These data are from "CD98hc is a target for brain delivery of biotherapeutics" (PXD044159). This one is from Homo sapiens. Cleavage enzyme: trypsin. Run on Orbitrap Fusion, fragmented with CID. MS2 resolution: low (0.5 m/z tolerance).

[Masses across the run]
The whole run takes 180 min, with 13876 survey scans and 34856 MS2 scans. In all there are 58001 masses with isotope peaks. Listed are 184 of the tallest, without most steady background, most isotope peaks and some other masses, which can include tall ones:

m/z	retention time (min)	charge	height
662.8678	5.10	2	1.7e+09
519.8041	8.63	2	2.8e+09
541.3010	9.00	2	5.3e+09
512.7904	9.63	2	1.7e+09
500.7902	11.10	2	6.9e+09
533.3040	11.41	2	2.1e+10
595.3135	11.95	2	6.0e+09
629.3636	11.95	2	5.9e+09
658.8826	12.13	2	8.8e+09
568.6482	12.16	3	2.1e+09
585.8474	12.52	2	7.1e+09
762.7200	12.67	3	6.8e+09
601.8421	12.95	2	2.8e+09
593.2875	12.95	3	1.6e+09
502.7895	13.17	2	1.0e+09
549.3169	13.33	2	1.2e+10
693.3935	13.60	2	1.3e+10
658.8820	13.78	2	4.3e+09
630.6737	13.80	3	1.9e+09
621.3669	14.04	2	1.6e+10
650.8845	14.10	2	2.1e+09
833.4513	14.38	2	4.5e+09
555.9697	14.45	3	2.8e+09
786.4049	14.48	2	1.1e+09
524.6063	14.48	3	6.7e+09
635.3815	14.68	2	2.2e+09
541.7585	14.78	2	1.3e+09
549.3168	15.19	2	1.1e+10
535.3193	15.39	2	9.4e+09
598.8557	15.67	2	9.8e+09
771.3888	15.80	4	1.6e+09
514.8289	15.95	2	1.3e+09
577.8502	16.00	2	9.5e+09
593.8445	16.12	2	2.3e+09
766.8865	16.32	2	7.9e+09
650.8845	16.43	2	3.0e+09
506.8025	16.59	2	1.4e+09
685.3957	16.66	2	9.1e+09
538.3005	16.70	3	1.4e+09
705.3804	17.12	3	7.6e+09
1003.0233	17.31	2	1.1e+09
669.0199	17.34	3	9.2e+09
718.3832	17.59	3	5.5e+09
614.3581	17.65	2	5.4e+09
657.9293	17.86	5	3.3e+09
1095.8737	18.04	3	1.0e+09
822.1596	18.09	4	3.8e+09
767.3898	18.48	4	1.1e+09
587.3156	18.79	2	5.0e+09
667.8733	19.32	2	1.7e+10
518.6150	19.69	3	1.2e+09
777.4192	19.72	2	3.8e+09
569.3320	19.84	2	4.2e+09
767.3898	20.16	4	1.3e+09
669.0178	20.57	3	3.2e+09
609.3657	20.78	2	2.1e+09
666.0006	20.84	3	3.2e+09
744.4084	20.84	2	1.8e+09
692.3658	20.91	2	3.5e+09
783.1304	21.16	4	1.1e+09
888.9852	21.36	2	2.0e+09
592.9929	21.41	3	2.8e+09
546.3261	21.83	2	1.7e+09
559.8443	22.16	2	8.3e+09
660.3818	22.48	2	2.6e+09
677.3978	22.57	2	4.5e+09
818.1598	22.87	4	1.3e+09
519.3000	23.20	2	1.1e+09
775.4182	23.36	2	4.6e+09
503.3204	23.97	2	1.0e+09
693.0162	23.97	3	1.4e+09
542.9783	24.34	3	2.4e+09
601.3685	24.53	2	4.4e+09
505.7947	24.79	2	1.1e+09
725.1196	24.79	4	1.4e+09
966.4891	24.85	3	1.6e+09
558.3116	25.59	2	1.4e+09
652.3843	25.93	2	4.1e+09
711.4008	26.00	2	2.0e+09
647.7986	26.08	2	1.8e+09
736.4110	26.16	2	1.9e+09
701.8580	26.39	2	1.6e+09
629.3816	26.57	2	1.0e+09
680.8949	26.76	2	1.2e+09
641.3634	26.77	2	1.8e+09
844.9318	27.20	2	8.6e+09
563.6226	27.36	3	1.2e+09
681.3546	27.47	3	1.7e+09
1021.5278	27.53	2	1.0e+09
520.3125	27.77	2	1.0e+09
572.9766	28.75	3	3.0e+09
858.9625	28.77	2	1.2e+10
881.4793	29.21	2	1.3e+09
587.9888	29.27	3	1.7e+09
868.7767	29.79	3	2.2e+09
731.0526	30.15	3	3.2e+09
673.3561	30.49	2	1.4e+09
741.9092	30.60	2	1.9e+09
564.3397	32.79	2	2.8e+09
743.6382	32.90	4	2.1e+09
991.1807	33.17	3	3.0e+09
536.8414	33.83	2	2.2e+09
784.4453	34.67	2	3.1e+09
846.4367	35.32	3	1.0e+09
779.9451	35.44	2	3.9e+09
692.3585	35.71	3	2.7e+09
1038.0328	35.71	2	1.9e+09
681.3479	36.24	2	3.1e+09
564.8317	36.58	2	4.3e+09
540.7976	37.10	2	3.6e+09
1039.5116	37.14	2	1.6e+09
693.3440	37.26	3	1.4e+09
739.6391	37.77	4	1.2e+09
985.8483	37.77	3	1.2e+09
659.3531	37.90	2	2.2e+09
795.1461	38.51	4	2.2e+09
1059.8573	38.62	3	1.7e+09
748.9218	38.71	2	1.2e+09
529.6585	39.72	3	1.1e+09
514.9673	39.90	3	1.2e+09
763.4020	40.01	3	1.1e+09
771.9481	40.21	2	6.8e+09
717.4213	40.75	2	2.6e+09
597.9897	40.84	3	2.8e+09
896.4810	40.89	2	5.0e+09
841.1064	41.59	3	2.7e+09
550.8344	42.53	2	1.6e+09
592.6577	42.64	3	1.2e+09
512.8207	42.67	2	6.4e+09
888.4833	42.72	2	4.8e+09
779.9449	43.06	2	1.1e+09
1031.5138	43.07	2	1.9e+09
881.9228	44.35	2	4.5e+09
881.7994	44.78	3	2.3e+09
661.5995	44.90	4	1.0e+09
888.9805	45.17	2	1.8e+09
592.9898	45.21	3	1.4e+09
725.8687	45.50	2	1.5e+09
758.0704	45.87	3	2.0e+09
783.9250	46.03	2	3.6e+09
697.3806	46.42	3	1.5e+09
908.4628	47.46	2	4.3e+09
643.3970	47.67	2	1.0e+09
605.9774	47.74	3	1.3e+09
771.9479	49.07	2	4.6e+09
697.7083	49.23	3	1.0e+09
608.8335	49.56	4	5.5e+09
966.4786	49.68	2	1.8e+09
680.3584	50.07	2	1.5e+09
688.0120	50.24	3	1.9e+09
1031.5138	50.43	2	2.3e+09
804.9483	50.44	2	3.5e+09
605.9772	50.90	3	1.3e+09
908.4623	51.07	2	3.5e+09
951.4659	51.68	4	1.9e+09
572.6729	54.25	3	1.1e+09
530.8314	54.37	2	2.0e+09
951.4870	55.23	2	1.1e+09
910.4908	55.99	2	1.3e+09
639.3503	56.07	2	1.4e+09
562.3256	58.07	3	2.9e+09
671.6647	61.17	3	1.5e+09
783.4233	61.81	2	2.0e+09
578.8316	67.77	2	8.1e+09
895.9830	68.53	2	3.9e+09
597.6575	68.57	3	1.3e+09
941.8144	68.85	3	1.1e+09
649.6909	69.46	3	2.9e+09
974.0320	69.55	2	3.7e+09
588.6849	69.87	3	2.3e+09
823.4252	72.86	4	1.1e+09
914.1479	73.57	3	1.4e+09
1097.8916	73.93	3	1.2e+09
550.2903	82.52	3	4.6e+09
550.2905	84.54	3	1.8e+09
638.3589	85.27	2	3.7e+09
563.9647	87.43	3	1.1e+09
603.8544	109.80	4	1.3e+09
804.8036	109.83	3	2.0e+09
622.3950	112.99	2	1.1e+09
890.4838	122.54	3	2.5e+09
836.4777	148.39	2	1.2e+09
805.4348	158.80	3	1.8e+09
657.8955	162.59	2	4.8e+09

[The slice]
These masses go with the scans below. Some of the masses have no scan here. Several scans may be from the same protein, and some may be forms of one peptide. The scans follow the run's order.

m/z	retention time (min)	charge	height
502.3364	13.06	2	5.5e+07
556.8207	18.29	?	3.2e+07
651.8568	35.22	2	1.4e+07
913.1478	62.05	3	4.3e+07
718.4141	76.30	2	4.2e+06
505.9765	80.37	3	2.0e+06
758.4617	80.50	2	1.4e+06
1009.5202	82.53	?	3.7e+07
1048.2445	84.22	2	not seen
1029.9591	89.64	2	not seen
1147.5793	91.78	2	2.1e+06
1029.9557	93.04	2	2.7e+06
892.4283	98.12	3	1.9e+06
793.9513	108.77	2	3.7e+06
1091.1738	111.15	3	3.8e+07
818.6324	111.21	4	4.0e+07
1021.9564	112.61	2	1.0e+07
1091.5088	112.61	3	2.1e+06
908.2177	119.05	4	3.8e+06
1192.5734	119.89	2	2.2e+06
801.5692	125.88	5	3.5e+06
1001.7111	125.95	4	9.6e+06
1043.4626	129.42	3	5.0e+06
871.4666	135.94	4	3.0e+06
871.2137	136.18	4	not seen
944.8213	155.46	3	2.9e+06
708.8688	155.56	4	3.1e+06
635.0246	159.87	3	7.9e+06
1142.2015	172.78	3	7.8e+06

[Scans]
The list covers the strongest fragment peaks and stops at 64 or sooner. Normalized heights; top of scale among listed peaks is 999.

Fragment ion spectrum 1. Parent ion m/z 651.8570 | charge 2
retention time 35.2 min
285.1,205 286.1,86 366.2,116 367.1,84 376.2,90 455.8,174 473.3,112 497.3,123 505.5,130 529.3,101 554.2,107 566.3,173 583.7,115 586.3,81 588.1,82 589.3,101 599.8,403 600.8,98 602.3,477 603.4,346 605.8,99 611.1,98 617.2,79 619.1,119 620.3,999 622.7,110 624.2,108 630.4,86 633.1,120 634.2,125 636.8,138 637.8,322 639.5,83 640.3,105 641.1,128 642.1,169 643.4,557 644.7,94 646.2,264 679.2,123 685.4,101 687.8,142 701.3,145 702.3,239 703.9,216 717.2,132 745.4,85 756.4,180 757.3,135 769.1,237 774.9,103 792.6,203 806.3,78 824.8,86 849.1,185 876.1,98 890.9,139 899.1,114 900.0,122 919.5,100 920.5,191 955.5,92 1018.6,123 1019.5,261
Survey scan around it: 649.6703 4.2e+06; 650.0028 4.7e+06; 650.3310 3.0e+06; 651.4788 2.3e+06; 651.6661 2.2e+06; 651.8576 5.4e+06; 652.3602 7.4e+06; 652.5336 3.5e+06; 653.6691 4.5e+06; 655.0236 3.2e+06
Suggested sequence: HFVGM(ox)LPEK(tmt) (prob. 0.98)
Explained peaks: 285.1 = b2, 366.2 = b3-H2O, 376.2 = y1, 505.5 = y2, 588.1 = b5, 602.3 = y3, 701.3 = b6, 919.5 = y6, 1018.6 = y7

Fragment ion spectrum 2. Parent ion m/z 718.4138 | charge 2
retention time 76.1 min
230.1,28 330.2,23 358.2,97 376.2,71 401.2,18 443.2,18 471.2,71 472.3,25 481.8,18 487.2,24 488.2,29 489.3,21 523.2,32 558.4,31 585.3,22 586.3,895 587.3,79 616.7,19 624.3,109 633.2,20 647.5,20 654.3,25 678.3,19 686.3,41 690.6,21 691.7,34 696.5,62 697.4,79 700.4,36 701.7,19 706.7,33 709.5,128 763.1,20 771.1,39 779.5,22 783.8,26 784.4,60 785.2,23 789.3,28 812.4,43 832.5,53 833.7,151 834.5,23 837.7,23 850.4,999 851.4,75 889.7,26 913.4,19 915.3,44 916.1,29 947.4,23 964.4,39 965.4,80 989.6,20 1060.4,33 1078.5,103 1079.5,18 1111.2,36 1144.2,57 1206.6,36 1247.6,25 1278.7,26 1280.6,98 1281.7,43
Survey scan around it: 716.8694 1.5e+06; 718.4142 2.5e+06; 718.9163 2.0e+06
Suggested sequence: (tmt)-QIDPETFK(tmt) (prob. 0.99)
Explained peaks: 330.2 = a1, 358.2 = b1, 376.2 = y1, 471.2 = b2, 472.3 = b2 isotope, 523.2 = y2, 586.3 = b3, 587.3 = b3 isotope, 624.3 = y3, 709.5 = parent-H2O^2, 784.4 = a5, 812.4 = b5, 832.5 = y5-H2O, 850.4 = y5, 851.4 = y5 isotope, 913.4 = b6, 947.4 = y6-H2O, 965.4 = y6, 1060.4 = b7, 1078.5 = y7, 1079.5 = y7 isotope

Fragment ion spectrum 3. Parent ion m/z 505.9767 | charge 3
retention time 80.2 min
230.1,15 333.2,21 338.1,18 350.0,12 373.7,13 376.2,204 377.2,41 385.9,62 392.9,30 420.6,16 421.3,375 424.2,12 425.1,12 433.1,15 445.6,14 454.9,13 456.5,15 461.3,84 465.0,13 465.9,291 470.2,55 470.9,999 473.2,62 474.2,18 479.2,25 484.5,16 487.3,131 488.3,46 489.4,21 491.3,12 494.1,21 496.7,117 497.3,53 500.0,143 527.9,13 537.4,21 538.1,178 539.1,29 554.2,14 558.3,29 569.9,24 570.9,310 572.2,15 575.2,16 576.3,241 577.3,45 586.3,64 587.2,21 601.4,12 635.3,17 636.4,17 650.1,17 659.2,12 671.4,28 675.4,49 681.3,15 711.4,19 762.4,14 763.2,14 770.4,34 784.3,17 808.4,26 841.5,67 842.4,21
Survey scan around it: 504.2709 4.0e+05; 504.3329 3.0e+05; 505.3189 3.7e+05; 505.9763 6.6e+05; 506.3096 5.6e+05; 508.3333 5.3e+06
Suggested sequence: (tmt)-AEAAVVAVAEK(tmt) (prob. 0.99)
Explained peaks: 376.2 = y1, 377.2 = y1 isotope, 385.9 = b6^2, 421.3 = b7^2, 470.9 = b8^2, 487.3 = y2-H2O, 497.3 = b9-H2O^2, 558.3 = y3-H2O, 570.9 = b10^2, 576.3 = y3, 577.3 = y3 isotope, 671.4 = b5, 675.4 = y4, 770.4 = b6, 841.5 = b7, 842.4 = b7 isotope

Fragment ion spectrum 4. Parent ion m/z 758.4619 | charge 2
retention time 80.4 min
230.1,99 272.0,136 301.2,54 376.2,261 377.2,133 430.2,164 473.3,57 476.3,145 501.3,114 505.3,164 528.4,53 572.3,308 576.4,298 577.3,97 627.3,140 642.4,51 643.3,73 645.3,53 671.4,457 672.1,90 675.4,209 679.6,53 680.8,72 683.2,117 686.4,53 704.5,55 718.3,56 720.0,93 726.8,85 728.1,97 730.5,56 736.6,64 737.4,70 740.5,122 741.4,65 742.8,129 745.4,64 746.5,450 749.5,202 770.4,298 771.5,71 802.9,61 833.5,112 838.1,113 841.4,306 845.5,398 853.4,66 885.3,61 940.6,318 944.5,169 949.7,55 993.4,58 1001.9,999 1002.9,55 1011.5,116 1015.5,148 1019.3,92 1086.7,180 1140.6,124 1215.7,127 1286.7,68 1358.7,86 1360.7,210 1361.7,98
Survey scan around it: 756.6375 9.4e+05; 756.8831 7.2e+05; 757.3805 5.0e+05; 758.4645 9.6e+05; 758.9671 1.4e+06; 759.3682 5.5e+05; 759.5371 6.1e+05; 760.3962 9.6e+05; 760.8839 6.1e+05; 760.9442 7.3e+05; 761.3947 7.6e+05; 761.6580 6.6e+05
Same neutral mass as scan 3, at another charge and at about the same time. The peaks in common include scan 3's b5, b6, b7, y1, y3 and y4.
Suggested sequence: (tmt)-AEAAVVAVAEK(tmt) (prob. 0.99)
Explained peaks: 301.2 = b1, 376.2 = y1, 430.2 = b2, 473.3 = a3, 501.3 = b3, 505.3 = y2, 572.3 = b4, 576.4 = y3, 577.3 = y3 isotope, 643.3 = a5, 671.4 = b5, 675.4 = y4, 746.5 = y5, 749.5 = parent-H2O^2, 770.4 = b6, 771.5 = b6 isotope, 841.4 = b7, 845.5 = y6, 940.6 = b8, 944.5 = y7, 1011.5 = b9, 1015.5 = y8, 1086.7 = y9, 1140.6 = b10, 1215.7 = y10

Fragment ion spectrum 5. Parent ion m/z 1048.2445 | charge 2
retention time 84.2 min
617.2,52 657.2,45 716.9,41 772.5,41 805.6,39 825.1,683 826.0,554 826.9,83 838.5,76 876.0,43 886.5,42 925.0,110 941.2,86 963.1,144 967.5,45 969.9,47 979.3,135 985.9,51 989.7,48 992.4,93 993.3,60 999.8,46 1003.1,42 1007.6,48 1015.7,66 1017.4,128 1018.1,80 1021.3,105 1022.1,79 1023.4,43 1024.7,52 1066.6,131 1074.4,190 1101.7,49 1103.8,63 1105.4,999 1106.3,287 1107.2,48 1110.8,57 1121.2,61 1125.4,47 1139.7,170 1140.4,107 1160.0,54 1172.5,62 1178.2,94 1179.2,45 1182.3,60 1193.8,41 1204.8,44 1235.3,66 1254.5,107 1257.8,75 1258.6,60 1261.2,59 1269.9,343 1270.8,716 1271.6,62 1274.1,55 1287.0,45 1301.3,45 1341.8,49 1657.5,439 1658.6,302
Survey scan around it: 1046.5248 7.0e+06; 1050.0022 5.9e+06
Suggested sequence: unknown

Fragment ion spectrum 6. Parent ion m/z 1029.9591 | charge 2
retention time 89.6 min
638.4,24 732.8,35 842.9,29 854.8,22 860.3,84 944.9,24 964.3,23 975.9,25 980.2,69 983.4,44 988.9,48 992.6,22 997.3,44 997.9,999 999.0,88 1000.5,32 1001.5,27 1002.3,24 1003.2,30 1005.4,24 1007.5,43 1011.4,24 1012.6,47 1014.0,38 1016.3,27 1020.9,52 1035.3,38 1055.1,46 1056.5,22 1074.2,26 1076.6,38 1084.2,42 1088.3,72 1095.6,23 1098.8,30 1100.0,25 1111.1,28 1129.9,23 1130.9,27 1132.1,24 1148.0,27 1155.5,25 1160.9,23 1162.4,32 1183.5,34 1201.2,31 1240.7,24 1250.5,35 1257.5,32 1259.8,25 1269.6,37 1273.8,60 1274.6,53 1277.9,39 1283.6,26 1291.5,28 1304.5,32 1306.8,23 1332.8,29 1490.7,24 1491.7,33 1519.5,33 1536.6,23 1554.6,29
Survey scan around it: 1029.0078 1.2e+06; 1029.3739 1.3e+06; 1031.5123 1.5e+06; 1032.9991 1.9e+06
Suggested sequence: (tmt)-C(cam)DEGYESGFM(ox)MMK(tmt) (prob. 0.50); (tmt)-C(cam)DEGYESGFMMM(ox)K(tmt) (prob. 0.30); (tmt)-C(cam)DEGYESGFMM(ox)MK(tmt) (prob. 0.05)
The peaks do not settle the modification site.
Explained peaks for the leading candidate: 638.4 = y3, 983.4 = b6, 1076.6 = y7, 1536.6 = y11-H2O, 1554.6 = y11

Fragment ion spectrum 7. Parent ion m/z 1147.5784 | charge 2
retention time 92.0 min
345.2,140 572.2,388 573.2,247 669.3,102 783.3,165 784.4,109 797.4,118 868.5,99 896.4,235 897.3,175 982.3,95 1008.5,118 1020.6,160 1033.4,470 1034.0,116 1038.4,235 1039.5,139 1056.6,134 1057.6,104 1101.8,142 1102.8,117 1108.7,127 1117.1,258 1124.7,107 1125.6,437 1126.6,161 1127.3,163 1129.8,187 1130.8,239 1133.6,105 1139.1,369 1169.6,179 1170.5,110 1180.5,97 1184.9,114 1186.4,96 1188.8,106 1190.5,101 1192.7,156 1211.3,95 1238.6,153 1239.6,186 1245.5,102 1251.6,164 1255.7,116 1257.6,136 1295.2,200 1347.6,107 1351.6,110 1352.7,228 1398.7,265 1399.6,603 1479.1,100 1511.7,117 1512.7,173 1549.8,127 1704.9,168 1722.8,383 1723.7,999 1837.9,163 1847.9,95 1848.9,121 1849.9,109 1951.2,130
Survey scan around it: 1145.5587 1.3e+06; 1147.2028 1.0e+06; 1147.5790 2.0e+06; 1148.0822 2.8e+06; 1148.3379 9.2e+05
Suggested sequence: (tmt)-DLNPNIC(cam)LSGTC(cam)ENTK(tmt) (prob. 0.99)
Explained peaks: 345.2 = b1, 572.2 = b3, 669.3 = b4, 783.3 = b5, 868.5 = a6, 896.4 = b6, 1038.4 = y7 or b7-H2O, 1056.6 = b7, 1057.6 = b7 isotope, 1125.6 = y8, 1126.6 = y8 isotope, 1169.6 = b8, 1170.5 = b8 isotope, 1238.6 = y9 or b9-H2O, 1239.6 = b9-NH3, 1398.7 = y10, 1511.7 = y11, 1722.8 = y13

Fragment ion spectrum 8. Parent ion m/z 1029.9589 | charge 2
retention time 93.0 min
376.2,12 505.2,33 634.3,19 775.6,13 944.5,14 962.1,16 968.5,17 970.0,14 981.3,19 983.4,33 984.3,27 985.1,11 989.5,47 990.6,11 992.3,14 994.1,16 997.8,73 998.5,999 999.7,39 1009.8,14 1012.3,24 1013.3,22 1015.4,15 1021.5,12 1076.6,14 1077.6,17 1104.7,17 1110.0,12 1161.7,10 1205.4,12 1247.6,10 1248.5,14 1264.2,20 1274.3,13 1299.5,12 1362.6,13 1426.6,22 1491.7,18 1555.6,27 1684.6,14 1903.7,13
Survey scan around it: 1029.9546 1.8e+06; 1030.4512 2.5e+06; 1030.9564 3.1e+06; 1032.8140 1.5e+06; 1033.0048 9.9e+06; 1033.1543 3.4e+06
Suggested sequence: (tmt)-C(cam)DEGYESGFM(ox)MMK(tmt) (prob. 0.35); (tmt)-C(cam)DEGYESGFMM(ox)MK(tmt) (prob. 0.30); (tmt)-C(cam)DEGYESGFMMM(ox)K(tmt) (prob. 0.25)
The peaks do not settle the modification site.
Explained peaks for the leading candidate: 505.2 = b2, 634.3 = b3, 983.4 = b6, 989.5 = y6, 990.6 = y6 isotope

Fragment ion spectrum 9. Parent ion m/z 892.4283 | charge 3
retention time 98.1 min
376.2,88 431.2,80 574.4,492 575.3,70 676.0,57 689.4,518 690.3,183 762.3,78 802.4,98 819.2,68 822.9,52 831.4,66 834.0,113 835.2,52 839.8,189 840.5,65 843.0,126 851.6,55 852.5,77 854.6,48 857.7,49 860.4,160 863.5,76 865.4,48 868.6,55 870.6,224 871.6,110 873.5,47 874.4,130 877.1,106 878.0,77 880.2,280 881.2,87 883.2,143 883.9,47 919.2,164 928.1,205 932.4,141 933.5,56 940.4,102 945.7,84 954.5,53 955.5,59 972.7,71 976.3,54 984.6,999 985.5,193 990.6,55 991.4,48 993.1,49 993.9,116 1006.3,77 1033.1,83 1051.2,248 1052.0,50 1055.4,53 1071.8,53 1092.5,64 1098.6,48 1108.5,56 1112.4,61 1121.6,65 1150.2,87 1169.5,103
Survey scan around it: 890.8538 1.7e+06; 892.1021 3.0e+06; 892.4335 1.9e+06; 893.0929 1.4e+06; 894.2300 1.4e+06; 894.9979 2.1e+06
Suggested sequence: (tmt)-NSPGSFIC(cam)EC(cam)SSESTLDPTK(tmt) with an M+1 precursor (prob. 0.90)
Explained peaks: 376.2 = y1, 431.2 = b2, 574.4 = y3, 575.3 = y3 isotope, 689.4 = y4, 690.3 = y4 isotope, 802.4 = y5, 834.0 = b13-H2O^2, 843.0 = b13^2, 932.4 = b7, 933.5 = b7 isotope, 984.6 = b16-H2O^2, 990.6 = y7, 1051.2 = b17^2, 1092.5 = b8, 1150.2 = b19^2

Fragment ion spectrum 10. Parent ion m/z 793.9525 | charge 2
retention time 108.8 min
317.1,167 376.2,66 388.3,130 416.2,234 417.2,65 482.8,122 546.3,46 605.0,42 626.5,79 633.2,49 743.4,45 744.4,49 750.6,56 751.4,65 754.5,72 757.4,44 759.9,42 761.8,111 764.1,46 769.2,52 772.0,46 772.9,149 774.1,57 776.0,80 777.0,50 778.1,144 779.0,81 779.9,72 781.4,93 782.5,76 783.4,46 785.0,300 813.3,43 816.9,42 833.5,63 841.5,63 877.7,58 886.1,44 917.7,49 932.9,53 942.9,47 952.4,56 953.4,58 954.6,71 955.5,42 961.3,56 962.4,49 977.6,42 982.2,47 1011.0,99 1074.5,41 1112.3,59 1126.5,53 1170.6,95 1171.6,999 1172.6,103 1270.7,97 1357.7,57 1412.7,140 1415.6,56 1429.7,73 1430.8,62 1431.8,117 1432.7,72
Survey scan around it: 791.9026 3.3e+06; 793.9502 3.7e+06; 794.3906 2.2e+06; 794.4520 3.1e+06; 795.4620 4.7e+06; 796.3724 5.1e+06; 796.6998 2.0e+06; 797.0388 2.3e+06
Suggested sequence: (tmt)-SVPIQSLSELER (prob. 0.99)
Explained peaks: 317.1 = b1, 388.3 = a2, 416.2 = b2, 546.3 = y4, 626.5 = b4, 633.2 = y5, 754.5 = b5, 785.0 = parent-H2O^2, 833.5 = y7, 841.5 = b6, 954.6 = b7, 955.5 = b7 isotope, 1074.5 = y9, 1170.6 = b9, 1171.6 = y10, 1172.6 = y10 isotope, 1270.7 = y11, 1412.7 = b11

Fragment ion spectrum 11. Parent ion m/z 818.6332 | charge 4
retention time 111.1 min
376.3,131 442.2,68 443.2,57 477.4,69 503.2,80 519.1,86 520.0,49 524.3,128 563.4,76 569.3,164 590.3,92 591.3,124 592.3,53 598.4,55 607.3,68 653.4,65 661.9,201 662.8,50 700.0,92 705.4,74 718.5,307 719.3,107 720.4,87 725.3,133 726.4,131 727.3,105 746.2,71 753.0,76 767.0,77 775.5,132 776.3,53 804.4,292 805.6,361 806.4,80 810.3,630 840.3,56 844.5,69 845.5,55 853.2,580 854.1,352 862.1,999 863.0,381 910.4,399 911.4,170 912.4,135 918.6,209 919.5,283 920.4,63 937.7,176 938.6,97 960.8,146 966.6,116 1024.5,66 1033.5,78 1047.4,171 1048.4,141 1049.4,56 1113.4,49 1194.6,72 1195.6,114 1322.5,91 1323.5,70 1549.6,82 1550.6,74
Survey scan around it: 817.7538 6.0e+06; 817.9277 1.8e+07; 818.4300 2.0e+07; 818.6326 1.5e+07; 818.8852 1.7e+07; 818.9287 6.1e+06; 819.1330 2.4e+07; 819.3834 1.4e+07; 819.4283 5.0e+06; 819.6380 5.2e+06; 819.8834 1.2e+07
Suggested sequence: (tmt)-TC(cam)VDVNEC(cam)DLNPNIC(cam)LSGTC(cam)ENTK(tmt) (prob. 0.99)
Explained peaks: 376.3 = y1, 477.4 = y2, 524.3 = b7^2, 563.4 = y8^2, 590.3 = b3, 591.3 = y3, 592.3 = y3 isotope, 661.9 = b9^2, 700.0 = y10^2, 705.4 = b4, 718.5 = b10^2, 720.4 = y4, 775.5 = b11^2, 804.4 = b5, 862.1 = y13^2, 937.7 = b14^2, 966.6 = y15-H2O^2, 1033.5 = y16^2, 1047.4 = b7, 1048.4 = b7 isotope, 1322.5 = b9, 1323.5 = b9 isotope, 1549.6 = b11, 1550.6 = b11 isotope

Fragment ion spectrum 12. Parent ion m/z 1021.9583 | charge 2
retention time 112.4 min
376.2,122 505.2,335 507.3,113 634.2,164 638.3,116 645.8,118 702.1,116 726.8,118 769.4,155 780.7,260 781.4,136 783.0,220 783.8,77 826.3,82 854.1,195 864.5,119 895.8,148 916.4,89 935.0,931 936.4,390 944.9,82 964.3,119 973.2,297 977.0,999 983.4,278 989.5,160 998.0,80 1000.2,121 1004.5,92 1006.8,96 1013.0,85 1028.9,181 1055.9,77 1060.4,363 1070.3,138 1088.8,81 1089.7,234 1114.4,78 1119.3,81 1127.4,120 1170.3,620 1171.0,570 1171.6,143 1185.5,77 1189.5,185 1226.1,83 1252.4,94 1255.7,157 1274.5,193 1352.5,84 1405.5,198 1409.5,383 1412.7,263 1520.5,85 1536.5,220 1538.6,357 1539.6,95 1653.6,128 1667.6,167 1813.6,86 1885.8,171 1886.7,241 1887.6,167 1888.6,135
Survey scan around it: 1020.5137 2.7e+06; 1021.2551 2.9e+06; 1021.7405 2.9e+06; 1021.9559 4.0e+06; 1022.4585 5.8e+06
Suggested sequence: (tmt)-C(cam)DEGYESGFMMMK(tmt) (prob. 0.99)
Explained peaks: 376.2 = y1, 505.2 = b2, 507.3 = y2, 634.2 = b3, 638.3 = y3, 769.4 = y4, 826.3 = a5, 854.1 = b5, 916.4 = y5, 983.4 = b6, 1013.0 = parent-H2O^2, 1060.4 = y7, 1070.3 = b7, 1127.4 = b8, 1189.5 = y8, 1274.5 = b9, 1352.5 = y9, 1405.5 = b10, 1409.5 = y10, 1536.5 = b11, 1538.6 = y11, 1539.6 = y11 isotope, 1653.6 = y12, 1667.6 = b12

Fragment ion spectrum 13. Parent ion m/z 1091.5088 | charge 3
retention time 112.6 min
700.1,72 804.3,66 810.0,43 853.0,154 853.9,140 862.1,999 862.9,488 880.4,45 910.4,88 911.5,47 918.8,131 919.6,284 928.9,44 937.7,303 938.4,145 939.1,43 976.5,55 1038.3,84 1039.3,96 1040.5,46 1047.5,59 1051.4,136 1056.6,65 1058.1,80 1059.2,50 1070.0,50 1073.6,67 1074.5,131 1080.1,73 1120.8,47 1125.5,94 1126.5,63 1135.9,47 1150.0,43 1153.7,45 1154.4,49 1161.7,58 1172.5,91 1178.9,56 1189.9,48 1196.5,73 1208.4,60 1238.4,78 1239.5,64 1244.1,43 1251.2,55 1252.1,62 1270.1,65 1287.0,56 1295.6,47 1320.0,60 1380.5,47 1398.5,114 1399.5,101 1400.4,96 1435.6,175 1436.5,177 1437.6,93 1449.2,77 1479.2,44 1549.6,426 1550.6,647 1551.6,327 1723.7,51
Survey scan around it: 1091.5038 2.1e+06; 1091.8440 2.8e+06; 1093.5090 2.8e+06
Suggested sequence: (tmt)-TC(cam)VDVNEC(cam)DLNPNIC(cam)LSGTC(cam)ENTK(tmt) with an M+1 precursor (prob. 0.30); (tmt)-TC(cam)VDVNEC(cam)DLN(deam)PNIC(cam)LSGTC(cam)ENTK(tmt) (prob. 0.25); (tmt)-TC(cam)VDVN(deam)EC(cam)DLNPNIC(cam)LSGTC(cam)ENTK(tmt) (prob. 0.15); (tmt)-TC(cam)VDVNEC(cam)DLNPN(deam)IC(cam)LSGTC(cam)ENTK(tmt) (prob. 0.10)
Explained peaks for the leading candidate: 804.3 = b5, 853.0 = y13-H2O^2, 862.1 = y13^2, 880.4 = y5, 910.4 = y14-NH3^2 or y14-H2O^2, 918.8 = y14^2, 937.7 = b14^2, 1038.3 = y7, 1047.5 = b7, 1125.5 = y8, 1126.5 = y8 isotope, 1196.5 = b19^2, 1238.4 = y9, 1239.5 = y9 isotope, 1380.5 = y10-H2O, 1398.5 = y10, 1399.5 = y10 isotope, 1435.6 = b10, 1436.5 = b10 isotope, 1549.6 = b11

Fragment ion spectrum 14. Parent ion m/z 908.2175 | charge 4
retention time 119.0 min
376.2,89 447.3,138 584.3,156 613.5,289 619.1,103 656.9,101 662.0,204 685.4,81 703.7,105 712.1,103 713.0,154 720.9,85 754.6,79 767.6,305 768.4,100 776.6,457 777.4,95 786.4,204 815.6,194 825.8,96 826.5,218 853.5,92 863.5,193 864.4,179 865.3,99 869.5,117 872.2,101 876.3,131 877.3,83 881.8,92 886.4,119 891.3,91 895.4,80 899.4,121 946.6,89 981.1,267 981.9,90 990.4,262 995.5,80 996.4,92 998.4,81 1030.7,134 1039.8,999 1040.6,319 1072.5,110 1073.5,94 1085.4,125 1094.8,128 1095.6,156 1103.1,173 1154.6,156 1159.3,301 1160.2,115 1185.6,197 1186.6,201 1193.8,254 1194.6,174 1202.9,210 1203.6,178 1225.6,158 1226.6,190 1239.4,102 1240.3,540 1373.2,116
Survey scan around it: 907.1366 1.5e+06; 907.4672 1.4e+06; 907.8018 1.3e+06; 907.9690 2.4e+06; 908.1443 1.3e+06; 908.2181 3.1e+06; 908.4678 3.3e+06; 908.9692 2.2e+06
Suggested sequence: (tmt)-EMEPLGWIHTQPNESPQLSPQDVTTHAK(tmt) with an M+1 precursor (prob. 0.75); (tmt)-EMEPLGWIHTQPN(deam)ESPQLSPQDVTTHAK(tmt) (prob. 0.05)
Explained peaks for the leading candidate: 376.2 = y1, 447.3 = y2, 584.3 = y3, 613.5 = y9^2, 619.1 = b3, 656.9 = y10^2, 662.0 = b9^2, 685.4 = y4, 776.6 = b11^2, 786.4 = y5, 869.5 = y14^2, 886.4 = b6, 946.6 = b14^2, 981.1 = b15-H2O^2, 1039.8 = y17^2, 1072.5 = b7, 1073.5 = b7 isotope, 1159.3 = b18^2, 1185.6 = b8, 1202.9 = b19^2, 1225.6 = y9

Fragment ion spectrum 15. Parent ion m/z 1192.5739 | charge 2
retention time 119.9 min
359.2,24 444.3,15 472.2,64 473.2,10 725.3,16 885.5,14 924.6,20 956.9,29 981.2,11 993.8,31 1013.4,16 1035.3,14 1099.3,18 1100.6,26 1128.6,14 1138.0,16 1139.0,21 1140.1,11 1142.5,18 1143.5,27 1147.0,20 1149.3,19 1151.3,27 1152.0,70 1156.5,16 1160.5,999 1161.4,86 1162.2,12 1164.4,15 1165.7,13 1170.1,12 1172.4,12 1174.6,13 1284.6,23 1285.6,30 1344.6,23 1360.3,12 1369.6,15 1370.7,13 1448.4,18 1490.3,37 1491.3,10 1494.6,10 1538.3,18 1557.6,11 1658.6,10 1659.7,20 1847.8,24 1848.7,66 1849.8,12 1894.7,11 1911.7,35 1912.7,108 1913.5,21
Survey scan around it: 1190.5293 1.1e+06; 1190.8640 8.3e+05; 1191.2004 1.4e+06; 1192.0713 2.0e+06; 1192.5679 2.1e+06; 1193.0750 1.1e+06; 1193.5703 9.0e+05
Suggested sequence: (tmt)-EIPGVC(cam)ENGVC(cam)INM(ox)VGSFR with an M+1 precursor (prob. 0.55); (tmt)-EIPGVC(cam)ENGVC(cam)IN(deam)M(ox)VGSFR (prob. 0.15)
The 1 Da shift has two readings: isotope or deamidation.
Explained peaks for the leading candidate: 359.2 = b1, 472.2 = b2, 473.2 = b2 isotope, 956.9 = y17^2, 1100.6 = a8, 1284.6 = b10, 1911.7 = y17

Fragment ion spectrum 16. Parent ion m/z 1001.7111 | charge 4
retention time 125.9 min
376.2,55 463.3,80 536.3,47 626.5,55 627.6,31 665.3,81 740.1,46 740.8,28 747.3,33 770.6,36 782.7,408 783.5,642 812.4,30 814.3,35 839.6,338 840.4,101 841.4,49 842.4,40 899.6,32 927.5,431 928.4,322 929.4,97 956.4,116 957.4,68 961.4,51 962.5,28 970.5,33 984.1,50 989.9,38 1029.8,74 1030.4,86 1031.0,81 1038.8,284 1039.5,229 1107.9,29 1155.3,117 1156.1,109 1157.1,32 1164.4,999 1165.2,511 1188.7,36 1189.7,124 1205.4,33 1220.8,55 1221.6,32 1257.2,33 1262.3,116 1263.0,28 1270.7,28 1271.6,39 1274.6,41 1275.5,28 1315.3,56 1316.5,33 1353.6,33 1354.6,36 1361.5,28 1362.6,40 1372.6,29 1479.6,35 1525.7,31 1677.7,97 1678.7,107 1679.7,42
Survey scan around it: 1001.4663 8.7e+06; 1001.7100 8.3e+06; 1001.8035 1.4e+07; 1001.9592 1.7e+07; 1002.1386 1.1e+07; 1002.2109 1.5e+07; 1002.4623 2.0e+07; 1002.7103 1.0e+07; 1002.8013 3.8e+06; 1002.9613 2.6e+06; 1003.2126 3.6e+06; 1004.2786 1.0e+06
Suggested sequence: (tmt)-TGAC(cam)QDVDEC(cam)QAIPGLC(cam)QGGNC(cam)INTVGSFEC(cam)K(tmt) (prob. 0.90)
Explained peaks: 376.2 = y1, 536.3 = y2, 665.3 = y3, 747.3 = b5, 782.7 = b12^2, 812.4 = y4, 839.6 = b13^2, 899.6 = y5, 956.4 = y6, 957.4 = y6 isotope, 961.4 = b7, 962.5 = b7 isotope, 1030.4 = y16^2, 1107.9 = b18-H2O^2, 1155.3 = y19-H2O^2, 1164.4 = y19^2, 1205.4 = b9, 1220.8 = y20^2, 1270.7 = y9, 1525.7 = y11-H2O, 1677.7 = b13, 1678.7 = b13 isotope

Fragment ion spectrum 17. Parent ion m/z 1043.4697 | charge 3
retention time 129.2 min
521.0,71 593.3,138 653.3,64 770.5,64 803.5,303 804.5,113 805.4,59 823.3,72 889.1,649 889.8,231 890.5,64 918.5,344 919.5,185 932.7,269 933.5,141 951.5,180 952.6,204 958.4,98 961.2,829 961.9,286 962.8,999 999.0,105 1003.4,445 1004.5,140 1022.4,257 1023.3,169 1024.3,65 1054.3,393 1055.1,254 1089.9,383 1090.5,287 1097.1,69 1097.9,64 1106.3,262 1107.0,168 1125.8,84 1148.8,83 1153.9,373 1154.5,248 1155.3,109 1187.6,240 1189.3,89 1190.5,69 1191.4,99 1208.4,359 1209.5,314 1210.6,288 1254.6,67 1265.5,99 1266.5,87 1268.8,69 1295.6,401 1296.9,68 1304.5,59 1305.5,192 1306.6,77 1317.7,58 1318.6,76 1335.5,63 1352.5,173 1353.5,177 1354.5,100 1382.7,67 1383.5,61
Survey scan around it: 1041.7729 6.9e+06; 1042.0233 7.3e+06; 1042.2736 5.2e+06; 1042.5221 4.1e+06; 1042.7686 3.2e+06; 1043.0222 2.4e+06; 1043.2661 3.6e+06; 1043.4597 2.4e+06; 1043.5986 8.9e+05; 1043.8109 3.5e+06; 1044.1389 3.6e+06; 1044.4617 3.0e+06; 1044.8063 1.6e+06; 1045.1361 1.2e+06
Suggested sequence: SQC(cam)C(cam)SSLGAAWGSPC(cam)TLC(cam)QVDPIC(cam)GK(tmt) (prob. 0.90)
Explained peaks: 593.3 = y3, 653.3 = y9^2, 803.5 = y5, 804.5 = y5 isotope, 823.3 = b7, 889.1 = y13^2, 918.5 = y6, 919.5 = y6 isotope, 932.7 = y14^2, 951.5 = b9, 961.2 = y15^2, 1022.4 = b10, 1023.3 = b10 isotope, 1054.3 = y16^2, 1089.9 = y17^2, 1097.1 = b20-H2O^2, 1106.3 = b20^2, 1153.9 = y19^2, 1154.5 = b21-H2O^2, 1191.4 = b11-NH3, 1208.4 = b11, 1209.5 = b11 isotope, 1265.5 = b12, 1266.5 = b12 isotope, 1335.5 = b13-NH3, 1352.5 = b13, 1353.5 = b13 isotope

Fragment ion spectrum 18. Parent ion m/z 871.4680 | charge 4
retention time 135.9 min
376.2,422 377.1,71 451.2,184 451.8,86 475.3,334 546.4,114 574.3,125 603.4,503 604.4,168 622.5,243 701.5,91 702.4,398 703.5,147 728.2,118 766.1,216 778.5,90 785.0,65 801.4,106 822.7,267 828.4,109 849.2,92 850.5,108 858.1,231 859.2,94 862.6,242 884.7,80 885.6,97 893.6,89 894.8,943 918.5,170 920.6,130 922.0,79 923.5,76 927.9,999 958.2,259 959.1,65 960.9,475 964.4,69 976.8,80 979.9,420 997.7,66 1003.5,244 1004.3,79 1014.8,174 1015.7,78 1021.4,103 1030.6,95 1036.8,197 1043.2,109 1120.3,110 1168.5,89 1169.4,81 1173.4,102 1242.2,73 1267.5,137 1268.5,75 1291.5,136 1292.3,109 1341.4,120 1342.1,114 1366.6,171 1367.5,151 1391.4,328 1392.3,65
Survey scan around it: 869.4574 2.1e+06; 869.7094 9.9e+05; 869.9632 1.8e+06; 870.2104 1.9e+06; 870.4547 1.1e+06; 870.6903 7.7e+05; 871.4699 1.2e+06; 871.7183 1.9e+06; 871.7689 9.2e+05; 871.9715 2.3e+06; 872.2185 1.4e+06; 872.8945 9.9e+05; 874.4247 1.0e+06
Suggested sequence: (tmt)-RLEASDGGLDSAELAAELGMEHQAVVGAVK(tmt) with an M+1 precursor (prob. 0.45); (tmt)-RLEASDGGLDSAELAAELGMEHQ(deam)AVVGAVK(tmt) (prob. 0.30)
The 1 Da shift has two readings: isotope or deamidation.
Explained peaks for the leading candidate: 376.2 = y1, 377.1 = y1 isotope, 451.2 = b6^2, 475.3 = y2, 546.4 = y3, 603.4 = y4, 604.4 = y4 isotope, 622.5 = b10^2, 701.5 = b12^2, 702.4 = y5, 703.5 = y5 isotope, 766.1 = b13^2, 801.4 = y6, 858.1 = b15^2, 884.7 = y15^2 or b16-H2O^2, 893.6 = b16^2, 894.8 = b24^3, 958.2 = b17^2, 960.9 = b26^3, 976.8 = y17^2, 979.9 = b27^3, 1014.8 = b18^2, 1043.2 = b19^2, 1120.3 = y20^2, 1173.4 = b21^2, 1291.5 = y24^2, 1341.4 = b24^2

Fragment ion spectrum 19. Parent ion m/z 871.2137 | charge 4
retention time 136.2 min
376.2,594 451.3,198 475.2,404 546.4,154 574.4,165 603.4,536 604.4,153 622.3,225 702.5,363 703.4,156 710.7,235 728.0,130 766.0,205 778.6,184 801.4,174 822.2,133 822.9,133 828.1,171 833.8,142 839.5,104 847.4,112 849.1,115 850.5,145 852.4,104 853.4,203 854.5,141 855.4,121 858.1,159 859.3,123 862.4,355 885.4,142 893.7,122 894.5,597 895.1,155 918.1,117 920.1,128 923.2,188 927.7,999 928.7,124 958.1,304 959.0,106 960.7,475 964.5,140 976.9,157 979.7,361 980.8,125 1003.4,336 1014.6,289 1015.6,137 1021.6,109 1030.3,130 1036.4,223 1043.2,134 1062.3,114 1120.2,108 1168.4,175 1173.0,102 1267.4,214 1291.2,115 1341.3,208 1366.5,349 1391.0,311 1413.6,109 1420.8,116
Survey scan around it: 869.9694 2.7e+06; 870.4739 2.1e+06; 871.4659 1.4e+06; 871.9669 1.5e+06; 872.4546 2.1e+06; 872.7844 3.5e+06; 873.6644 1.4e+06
Suggested sequence: (tmt)-RLEASDGGLDSAELAAELGMEHQAVVGAVK(tmt) (prob. 0.99)
Explained peaks: 376.2 = y1, 451.3 = b6^2, 475.2 = y2, 546.4 = y3, 603.4 = y4, 604.4 = y4 isotope, 622.3 = b10^2, 702.5 = y5, 703.4 = y5 isotope, 728.0 = y12^2, 766.0 = b13^2, 801.4 = y6, 849.1 = y14^2 or b15-H2O^2, 858.1 = b15^2, 894.5 = b24^3, 920.1 = y16^2, 927.7 = b25^3, 958.1 = b17^2, 960.7 = b26^3, 976.9 = y17^2, 979.7 = b27^3, 1003.4 = b28^3, 1014.6 = b18^2, 1036.4 = b29^3, 1043.2 = b19^2, 1120.2 = y20^2, 1173.0 = b21^2, 1291.2 = y24^2, 1341.3 = b24^2, 1391.0 = b25^2

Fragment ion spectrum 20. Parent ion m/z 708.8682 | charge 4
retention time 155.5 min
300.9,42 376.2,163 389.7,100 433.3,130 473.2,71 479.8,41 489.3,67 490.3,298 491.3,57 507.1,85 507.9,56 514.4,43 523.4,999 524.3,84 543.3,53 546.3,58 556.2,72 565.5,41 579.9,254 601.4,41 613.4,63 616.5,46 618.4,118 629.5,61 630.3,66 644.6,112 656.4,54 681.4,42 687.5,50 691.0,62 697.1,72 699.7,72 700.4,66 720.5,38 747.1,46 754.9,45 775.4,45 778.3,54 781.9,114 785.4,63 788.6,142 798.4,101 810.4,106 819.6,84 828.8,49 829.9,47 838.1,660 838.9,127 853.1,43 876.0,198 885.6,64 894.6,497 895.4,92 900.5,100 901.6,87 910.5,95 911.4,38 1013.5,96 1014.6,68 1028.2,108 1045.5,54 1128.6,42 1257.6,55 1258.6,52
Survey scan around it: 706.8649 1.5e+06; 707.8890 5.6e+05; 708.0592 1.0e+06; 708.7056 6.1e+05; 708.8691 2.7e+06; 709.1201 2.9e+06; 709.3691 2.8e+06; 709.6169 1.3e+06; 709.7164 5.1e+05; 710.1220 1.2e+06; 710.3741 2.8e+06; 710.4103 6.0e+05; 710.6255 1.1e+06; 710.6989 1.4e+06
Suggested sequence: (tmt)-TVILEDIDEC(cam)QELPGLC(cam)QGGK(tmt) (prob. 0.99)
Explained peaks: 376.2 = y1, 389.7 = y5^2, 433.3 = y2, 490.3 = y3, 491.3 = y3 isotope, 523.4 = y8^2, 543.3 = b3, 579.9 = y9^2, 601.4 = y4-NH3, 618.4 = y4, 644.6 = y10^2, 656.4 = b4, 778.3 = y5, 785.4 = b5, 788.6 = y12^2, 838.1 = b12^2, 853.1 = y13^2, 894.6 = b13^2, 900.5 = b6, 910.5 = y14^2, 1013.5 = b7, 1014.6 = b7 isotope, 1028.2 = b16^2, 1045.5 = y8, 1128.6 = b8, 1257.6 = b9, 1258.6 = b9 isotope

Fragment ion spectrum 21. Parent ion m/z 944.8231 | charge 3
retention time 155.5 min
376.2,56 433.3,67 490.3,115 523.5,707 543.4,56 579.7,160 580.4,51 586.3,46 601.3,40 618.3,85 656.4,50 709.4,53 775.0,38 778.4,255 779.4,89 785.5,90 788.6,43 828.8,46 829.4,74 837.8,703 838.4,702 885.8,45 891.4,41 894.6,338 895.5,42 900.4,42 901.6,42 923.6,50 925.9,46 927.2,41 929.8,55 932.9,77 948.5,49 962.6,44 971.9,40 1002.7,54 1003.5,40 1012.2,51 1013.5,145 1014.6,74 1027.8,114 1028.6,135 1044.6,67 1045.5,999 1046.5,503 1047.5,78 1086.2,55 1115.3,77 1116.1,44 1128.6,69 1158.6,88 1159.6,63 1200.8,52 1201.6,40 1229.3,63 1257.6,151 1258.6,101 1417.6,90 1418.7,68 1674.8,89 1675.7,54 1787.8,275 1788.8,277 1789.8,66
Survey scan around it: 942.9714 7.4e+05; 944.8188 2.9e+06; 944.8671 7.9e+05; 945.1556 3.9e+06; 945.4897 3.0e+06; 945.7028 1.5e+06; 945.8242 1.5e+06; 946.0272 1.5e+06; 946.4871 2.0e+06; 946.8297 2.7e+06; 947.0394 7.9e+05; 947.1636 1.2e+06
Same neutral mass as scan 20, at another charge and at about the same time. Shared peaks include scan 20's y2, y3, y4, y5, y8, y8^2, y9^2 and y12^2.
Suggested sequence: (tmt)-TVILEDIDEC(cam)QELPGLC(cam)QGGK(tmt) (prob. 0.99)
Explained peaks: 376.2 = y1, 433.3 = y2, 490.3 = y3, 523.5 = y8^2, 543.4 = b3, 579.7 = y9^2, 601.3 = y4-NH3, 618.3 = y4, 656.4 = b4, 709.4 = b10^2, 778.4 = y5, 779.4 = y5 isotope, 785.5 = b5, 788.6 = y12^2, 837.8 = b12^2, 891.4 = y6, 894.6 = b13^2, 900.4 = b6, 948.5 = y7, 962.6 = b15-H2O^2, 1013.5 = b7, 1014.6 = b7 isotope, 1027.8 = b16^2, 1045.5 = y8, 1046.5 = y8 isotope, 1128.6 = b8, 1158.6 = y9, 1159.6 = y9 isotope, 1200.8 = b19^2, 1229.3 = b20^2, 1257.6 = b9, 1258.6 = b9 isotope, 1417.6 = b10, 1418.7 = b10 isotope, 1674.8 = b12, 1675.7 = b12 isotope, 1787.8 = b13, 1788.8 = b13 isotope

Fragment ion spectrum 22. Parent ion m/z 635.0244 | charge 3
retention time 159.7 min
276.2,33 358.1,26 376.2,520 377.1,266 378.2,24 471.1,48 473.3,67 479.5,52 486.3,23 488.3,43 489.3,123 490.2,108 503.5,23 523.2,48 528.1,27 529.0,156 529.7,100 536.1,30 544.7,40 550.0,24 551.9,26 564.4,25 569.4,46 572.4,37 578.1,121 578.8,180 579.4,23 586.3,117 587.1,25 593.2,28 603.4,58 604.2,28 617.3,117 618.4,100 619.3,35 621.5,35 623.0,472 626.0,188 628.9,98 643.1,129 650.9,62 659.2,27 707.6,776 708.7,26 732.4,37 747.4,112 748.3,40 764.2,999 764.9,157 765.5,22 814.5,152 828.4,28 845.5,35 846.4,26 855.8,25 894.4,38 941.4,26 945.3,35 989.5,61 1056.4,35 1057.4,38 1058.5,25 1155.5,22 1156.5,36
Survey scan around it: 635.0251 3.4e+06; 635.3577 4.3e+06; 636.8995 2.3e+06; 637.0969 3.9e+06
Suggested sequence: (tmt)-FPEPQEVVEELK(tmt) with an M+1 precursor (prob. 0.65); (tmt)-FPEPQ(deam)EVVEELK(tmt) (prob. 0.20)
The 1 Da shift has two readings: isotope or deamidation.
Explained peaks for the leading candidate: 376.2 = y1, 473.3 = y6^2, 489.3 = y2, 529.0 = b7^2 or y7-H2O^2, 578.8 = b8^2, 586.3 = b3-NH3, 603.4 = b3, 604.2 = b3 isotope, 618.4 = y3, 619.3 = y3 isotope, 628.9 = parent-H2O^3, 643.1 = b9^2, 707.6 = b10^2, 747.4 = y4, 748.3 = y4 isotope, 764.2 = b11^2, 828.4 = b5, 1155.5 = b8

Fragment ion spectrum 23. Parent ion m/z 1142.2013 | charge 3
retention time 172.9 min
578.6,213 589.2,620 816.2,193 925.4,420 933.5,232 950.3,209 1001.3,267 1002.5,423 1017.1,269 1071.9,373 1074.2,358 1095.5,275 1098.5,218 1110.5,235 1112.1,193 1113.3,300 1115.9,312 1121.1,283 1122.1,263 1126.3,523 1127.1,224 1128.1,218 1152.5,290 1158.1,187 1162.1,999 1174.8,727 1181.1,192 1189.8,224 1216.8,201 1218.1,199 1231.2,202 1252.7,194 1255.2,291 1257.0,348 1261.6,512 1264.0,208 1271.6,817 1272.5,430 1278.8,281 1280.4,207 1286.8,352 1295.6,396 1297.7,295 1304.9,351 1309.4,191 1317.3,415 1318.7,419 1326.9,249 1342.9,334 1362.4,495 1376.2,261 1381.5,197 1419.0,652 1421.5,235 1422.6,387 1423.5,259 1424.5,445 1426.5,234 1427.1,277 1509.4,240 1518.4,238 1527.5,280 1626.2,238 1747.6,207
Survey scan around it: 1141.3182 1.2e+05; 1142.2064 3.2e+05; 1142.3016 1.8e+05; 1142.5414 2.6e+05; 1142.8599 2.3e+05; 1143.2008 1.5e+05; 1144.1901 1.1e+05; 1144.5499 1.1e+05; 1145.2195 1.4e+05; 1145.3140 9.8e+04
Suggested sequence: (tmt)-AC(cam)EDIDEC(cam)SLPNIC(cam)VFGTC(cam)HNLPGLFR with an M+1 precursor (prob. 0.50)
Explained peaks: 589.2 = y5, 816.2 = y7, 933.5 = b6, 1001.3 = y17^2, 1095.5 = y9-H2O, 1113.3 = y9, 1271.6 = y11, 1272.5 = y11 isotope, 1304.9 = b20^2, 1309.4 = b9, 1422.6 = b10, 1423.5 = b10 isotope

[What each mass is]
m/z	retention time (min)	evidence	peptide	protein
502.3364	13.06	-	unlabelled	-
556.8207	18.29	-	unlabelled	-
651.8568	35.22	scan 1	HFVGM(ox)LPEK(tmt)	DSTN
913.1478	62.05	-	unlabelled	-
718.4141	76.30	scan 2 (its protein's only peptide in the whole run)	(tmt)-QIDPETFK(tmt)	DENND3 (rests on one peptide)
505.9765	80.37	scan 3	(tmt)-AEAAVVAVAEK(tmt)	SELENOH
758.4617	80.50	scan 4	(tmt)-AEAAVVAVAEK(tmt)	SELENOH
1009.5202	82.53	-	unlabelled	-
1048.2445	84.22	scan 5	unlabelled	-
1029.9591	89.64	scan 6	(tmt)-C(cam)DEGYESGFM(ox)MMK(tmt) (site uncertain)	FBN1
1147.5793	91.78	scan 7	(tmt)-DLNPNIC(cam)LSGTC(cam)ENTK(tmt)	FBN1
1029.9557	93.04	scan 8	(tmt)-C(cam)DEGYESGFM(ox)MMK(tmt) (site uncertain)	FBN1
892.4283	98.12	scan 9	(tmt)-NSPGSFIC(cam)EC(cam)SSESTLDPTK(tmt) with an M+1 precursor	FBN1
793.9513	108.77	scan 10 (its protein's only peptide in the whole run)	(tmt)-SVPIQSLSELER	ARHGAP6 (rests on one peptide)
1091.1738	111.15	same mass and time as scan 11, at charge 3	(tmt)-TC(cam)VDVNEC(cam)DLNPNIC(cam)LSGTC(cam)ENTK(tmt)	FBN1
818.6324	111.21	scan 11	(tmt)-TC(cam)VDVNEC(cam)DLNPNIC(cam)LSGTC(cam)ENTK(tmt)	FBN1
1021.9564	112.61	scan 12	(tmt)-C(cam)DEGYESGFMMMK(tmt)	FBN1
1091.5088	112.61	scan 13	(tmt)-TC(cam)VDVNEC(cam)DLNPNIC(cam)LSGTC(cam)ENTK(tmt) with an M+1 precursor (only a guess)	FBN1, if the peptide is right
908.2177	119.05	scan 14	(tmt)-EMEPLGWIHTQPNESPQLSPQDVTTHAK(tmt) with an M+1 precursor (uncertain)	PRPF8, if the peptide is right
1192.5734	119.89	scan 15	(tmt)-EIPGVC(cam)ENGVC(cam)INM(ox)VGSFR with an M+1 precursor (uncertain)	FBN1, if the peptide is right
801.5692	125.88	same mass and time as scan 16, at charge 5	(tmt)-TGAC(cam)QDVDEC(cam)QAIPGLC(cam)QGGNC(cam)INTVGSFEC(cam)K(tmt)	FBN1
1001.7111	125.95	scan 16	(tmt)-TGAC(cam)QDVDEC(cam)QAIPGLC(cam)QGGNC(cam)INTVGSFEC(cam)K(tmt)	FBN1
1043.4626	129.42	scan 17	SQC(cam)C(cam)SSLGAAWGSPC(cam)TLC(cam)QVDPIC(cam)GK(tmt)	FBN1
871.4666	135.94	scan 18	(tmt)-RLEASDGGLDSAELAAELGMEHQAVVGAVK(tmt) with an M+1 precursor (only a guess)	FARSA, if the peptide is right
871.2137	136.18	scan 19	(tmt)-RLEASDGGLDSAELAAELGMEHQAVVGAVK(tmt)	FARSA
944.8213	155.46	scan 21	(tmt)-TVILEDIDEC(cam)QELPGLC(cam)QGGK(tmt)	FBN1
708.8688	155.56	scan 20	(tmt)-TVILEDIDEC(cam)QELPGLC(cam)QGGK(tmt)	FBN1
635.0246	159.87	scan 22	(tmt)-FPEPQEVVEELK(tmt) with an M+1 precursor (uncertain)	SELENOH
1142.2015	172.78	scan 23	(tmt)-AC(cam)EDIDEC(cam)SLPNIC(cam)VFGTC(cam)HNLPGLFR with an M+1 precursor (only a guess)	FBN1, if the peptide is right

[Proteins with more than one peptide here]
- Scans 3, 4 and 22: 2 peptides of Selenoprotein H (SELENOH, Q8IZQ5). These scans cover residues 10-20 and 107-118 of its 122 residues.
- Scans 6, 7, 8, 9, 11, 12, 16, 17, 20 and 21: 7 peptides of Fibrillin-1 (FBN1, P35555). These scans cover residues 241-272, 823-842, 873-898, 1097-1109, 1277-1300 and 1601-1621 of its 2871 residues. Scans 13, 15 and 23 may belong here too.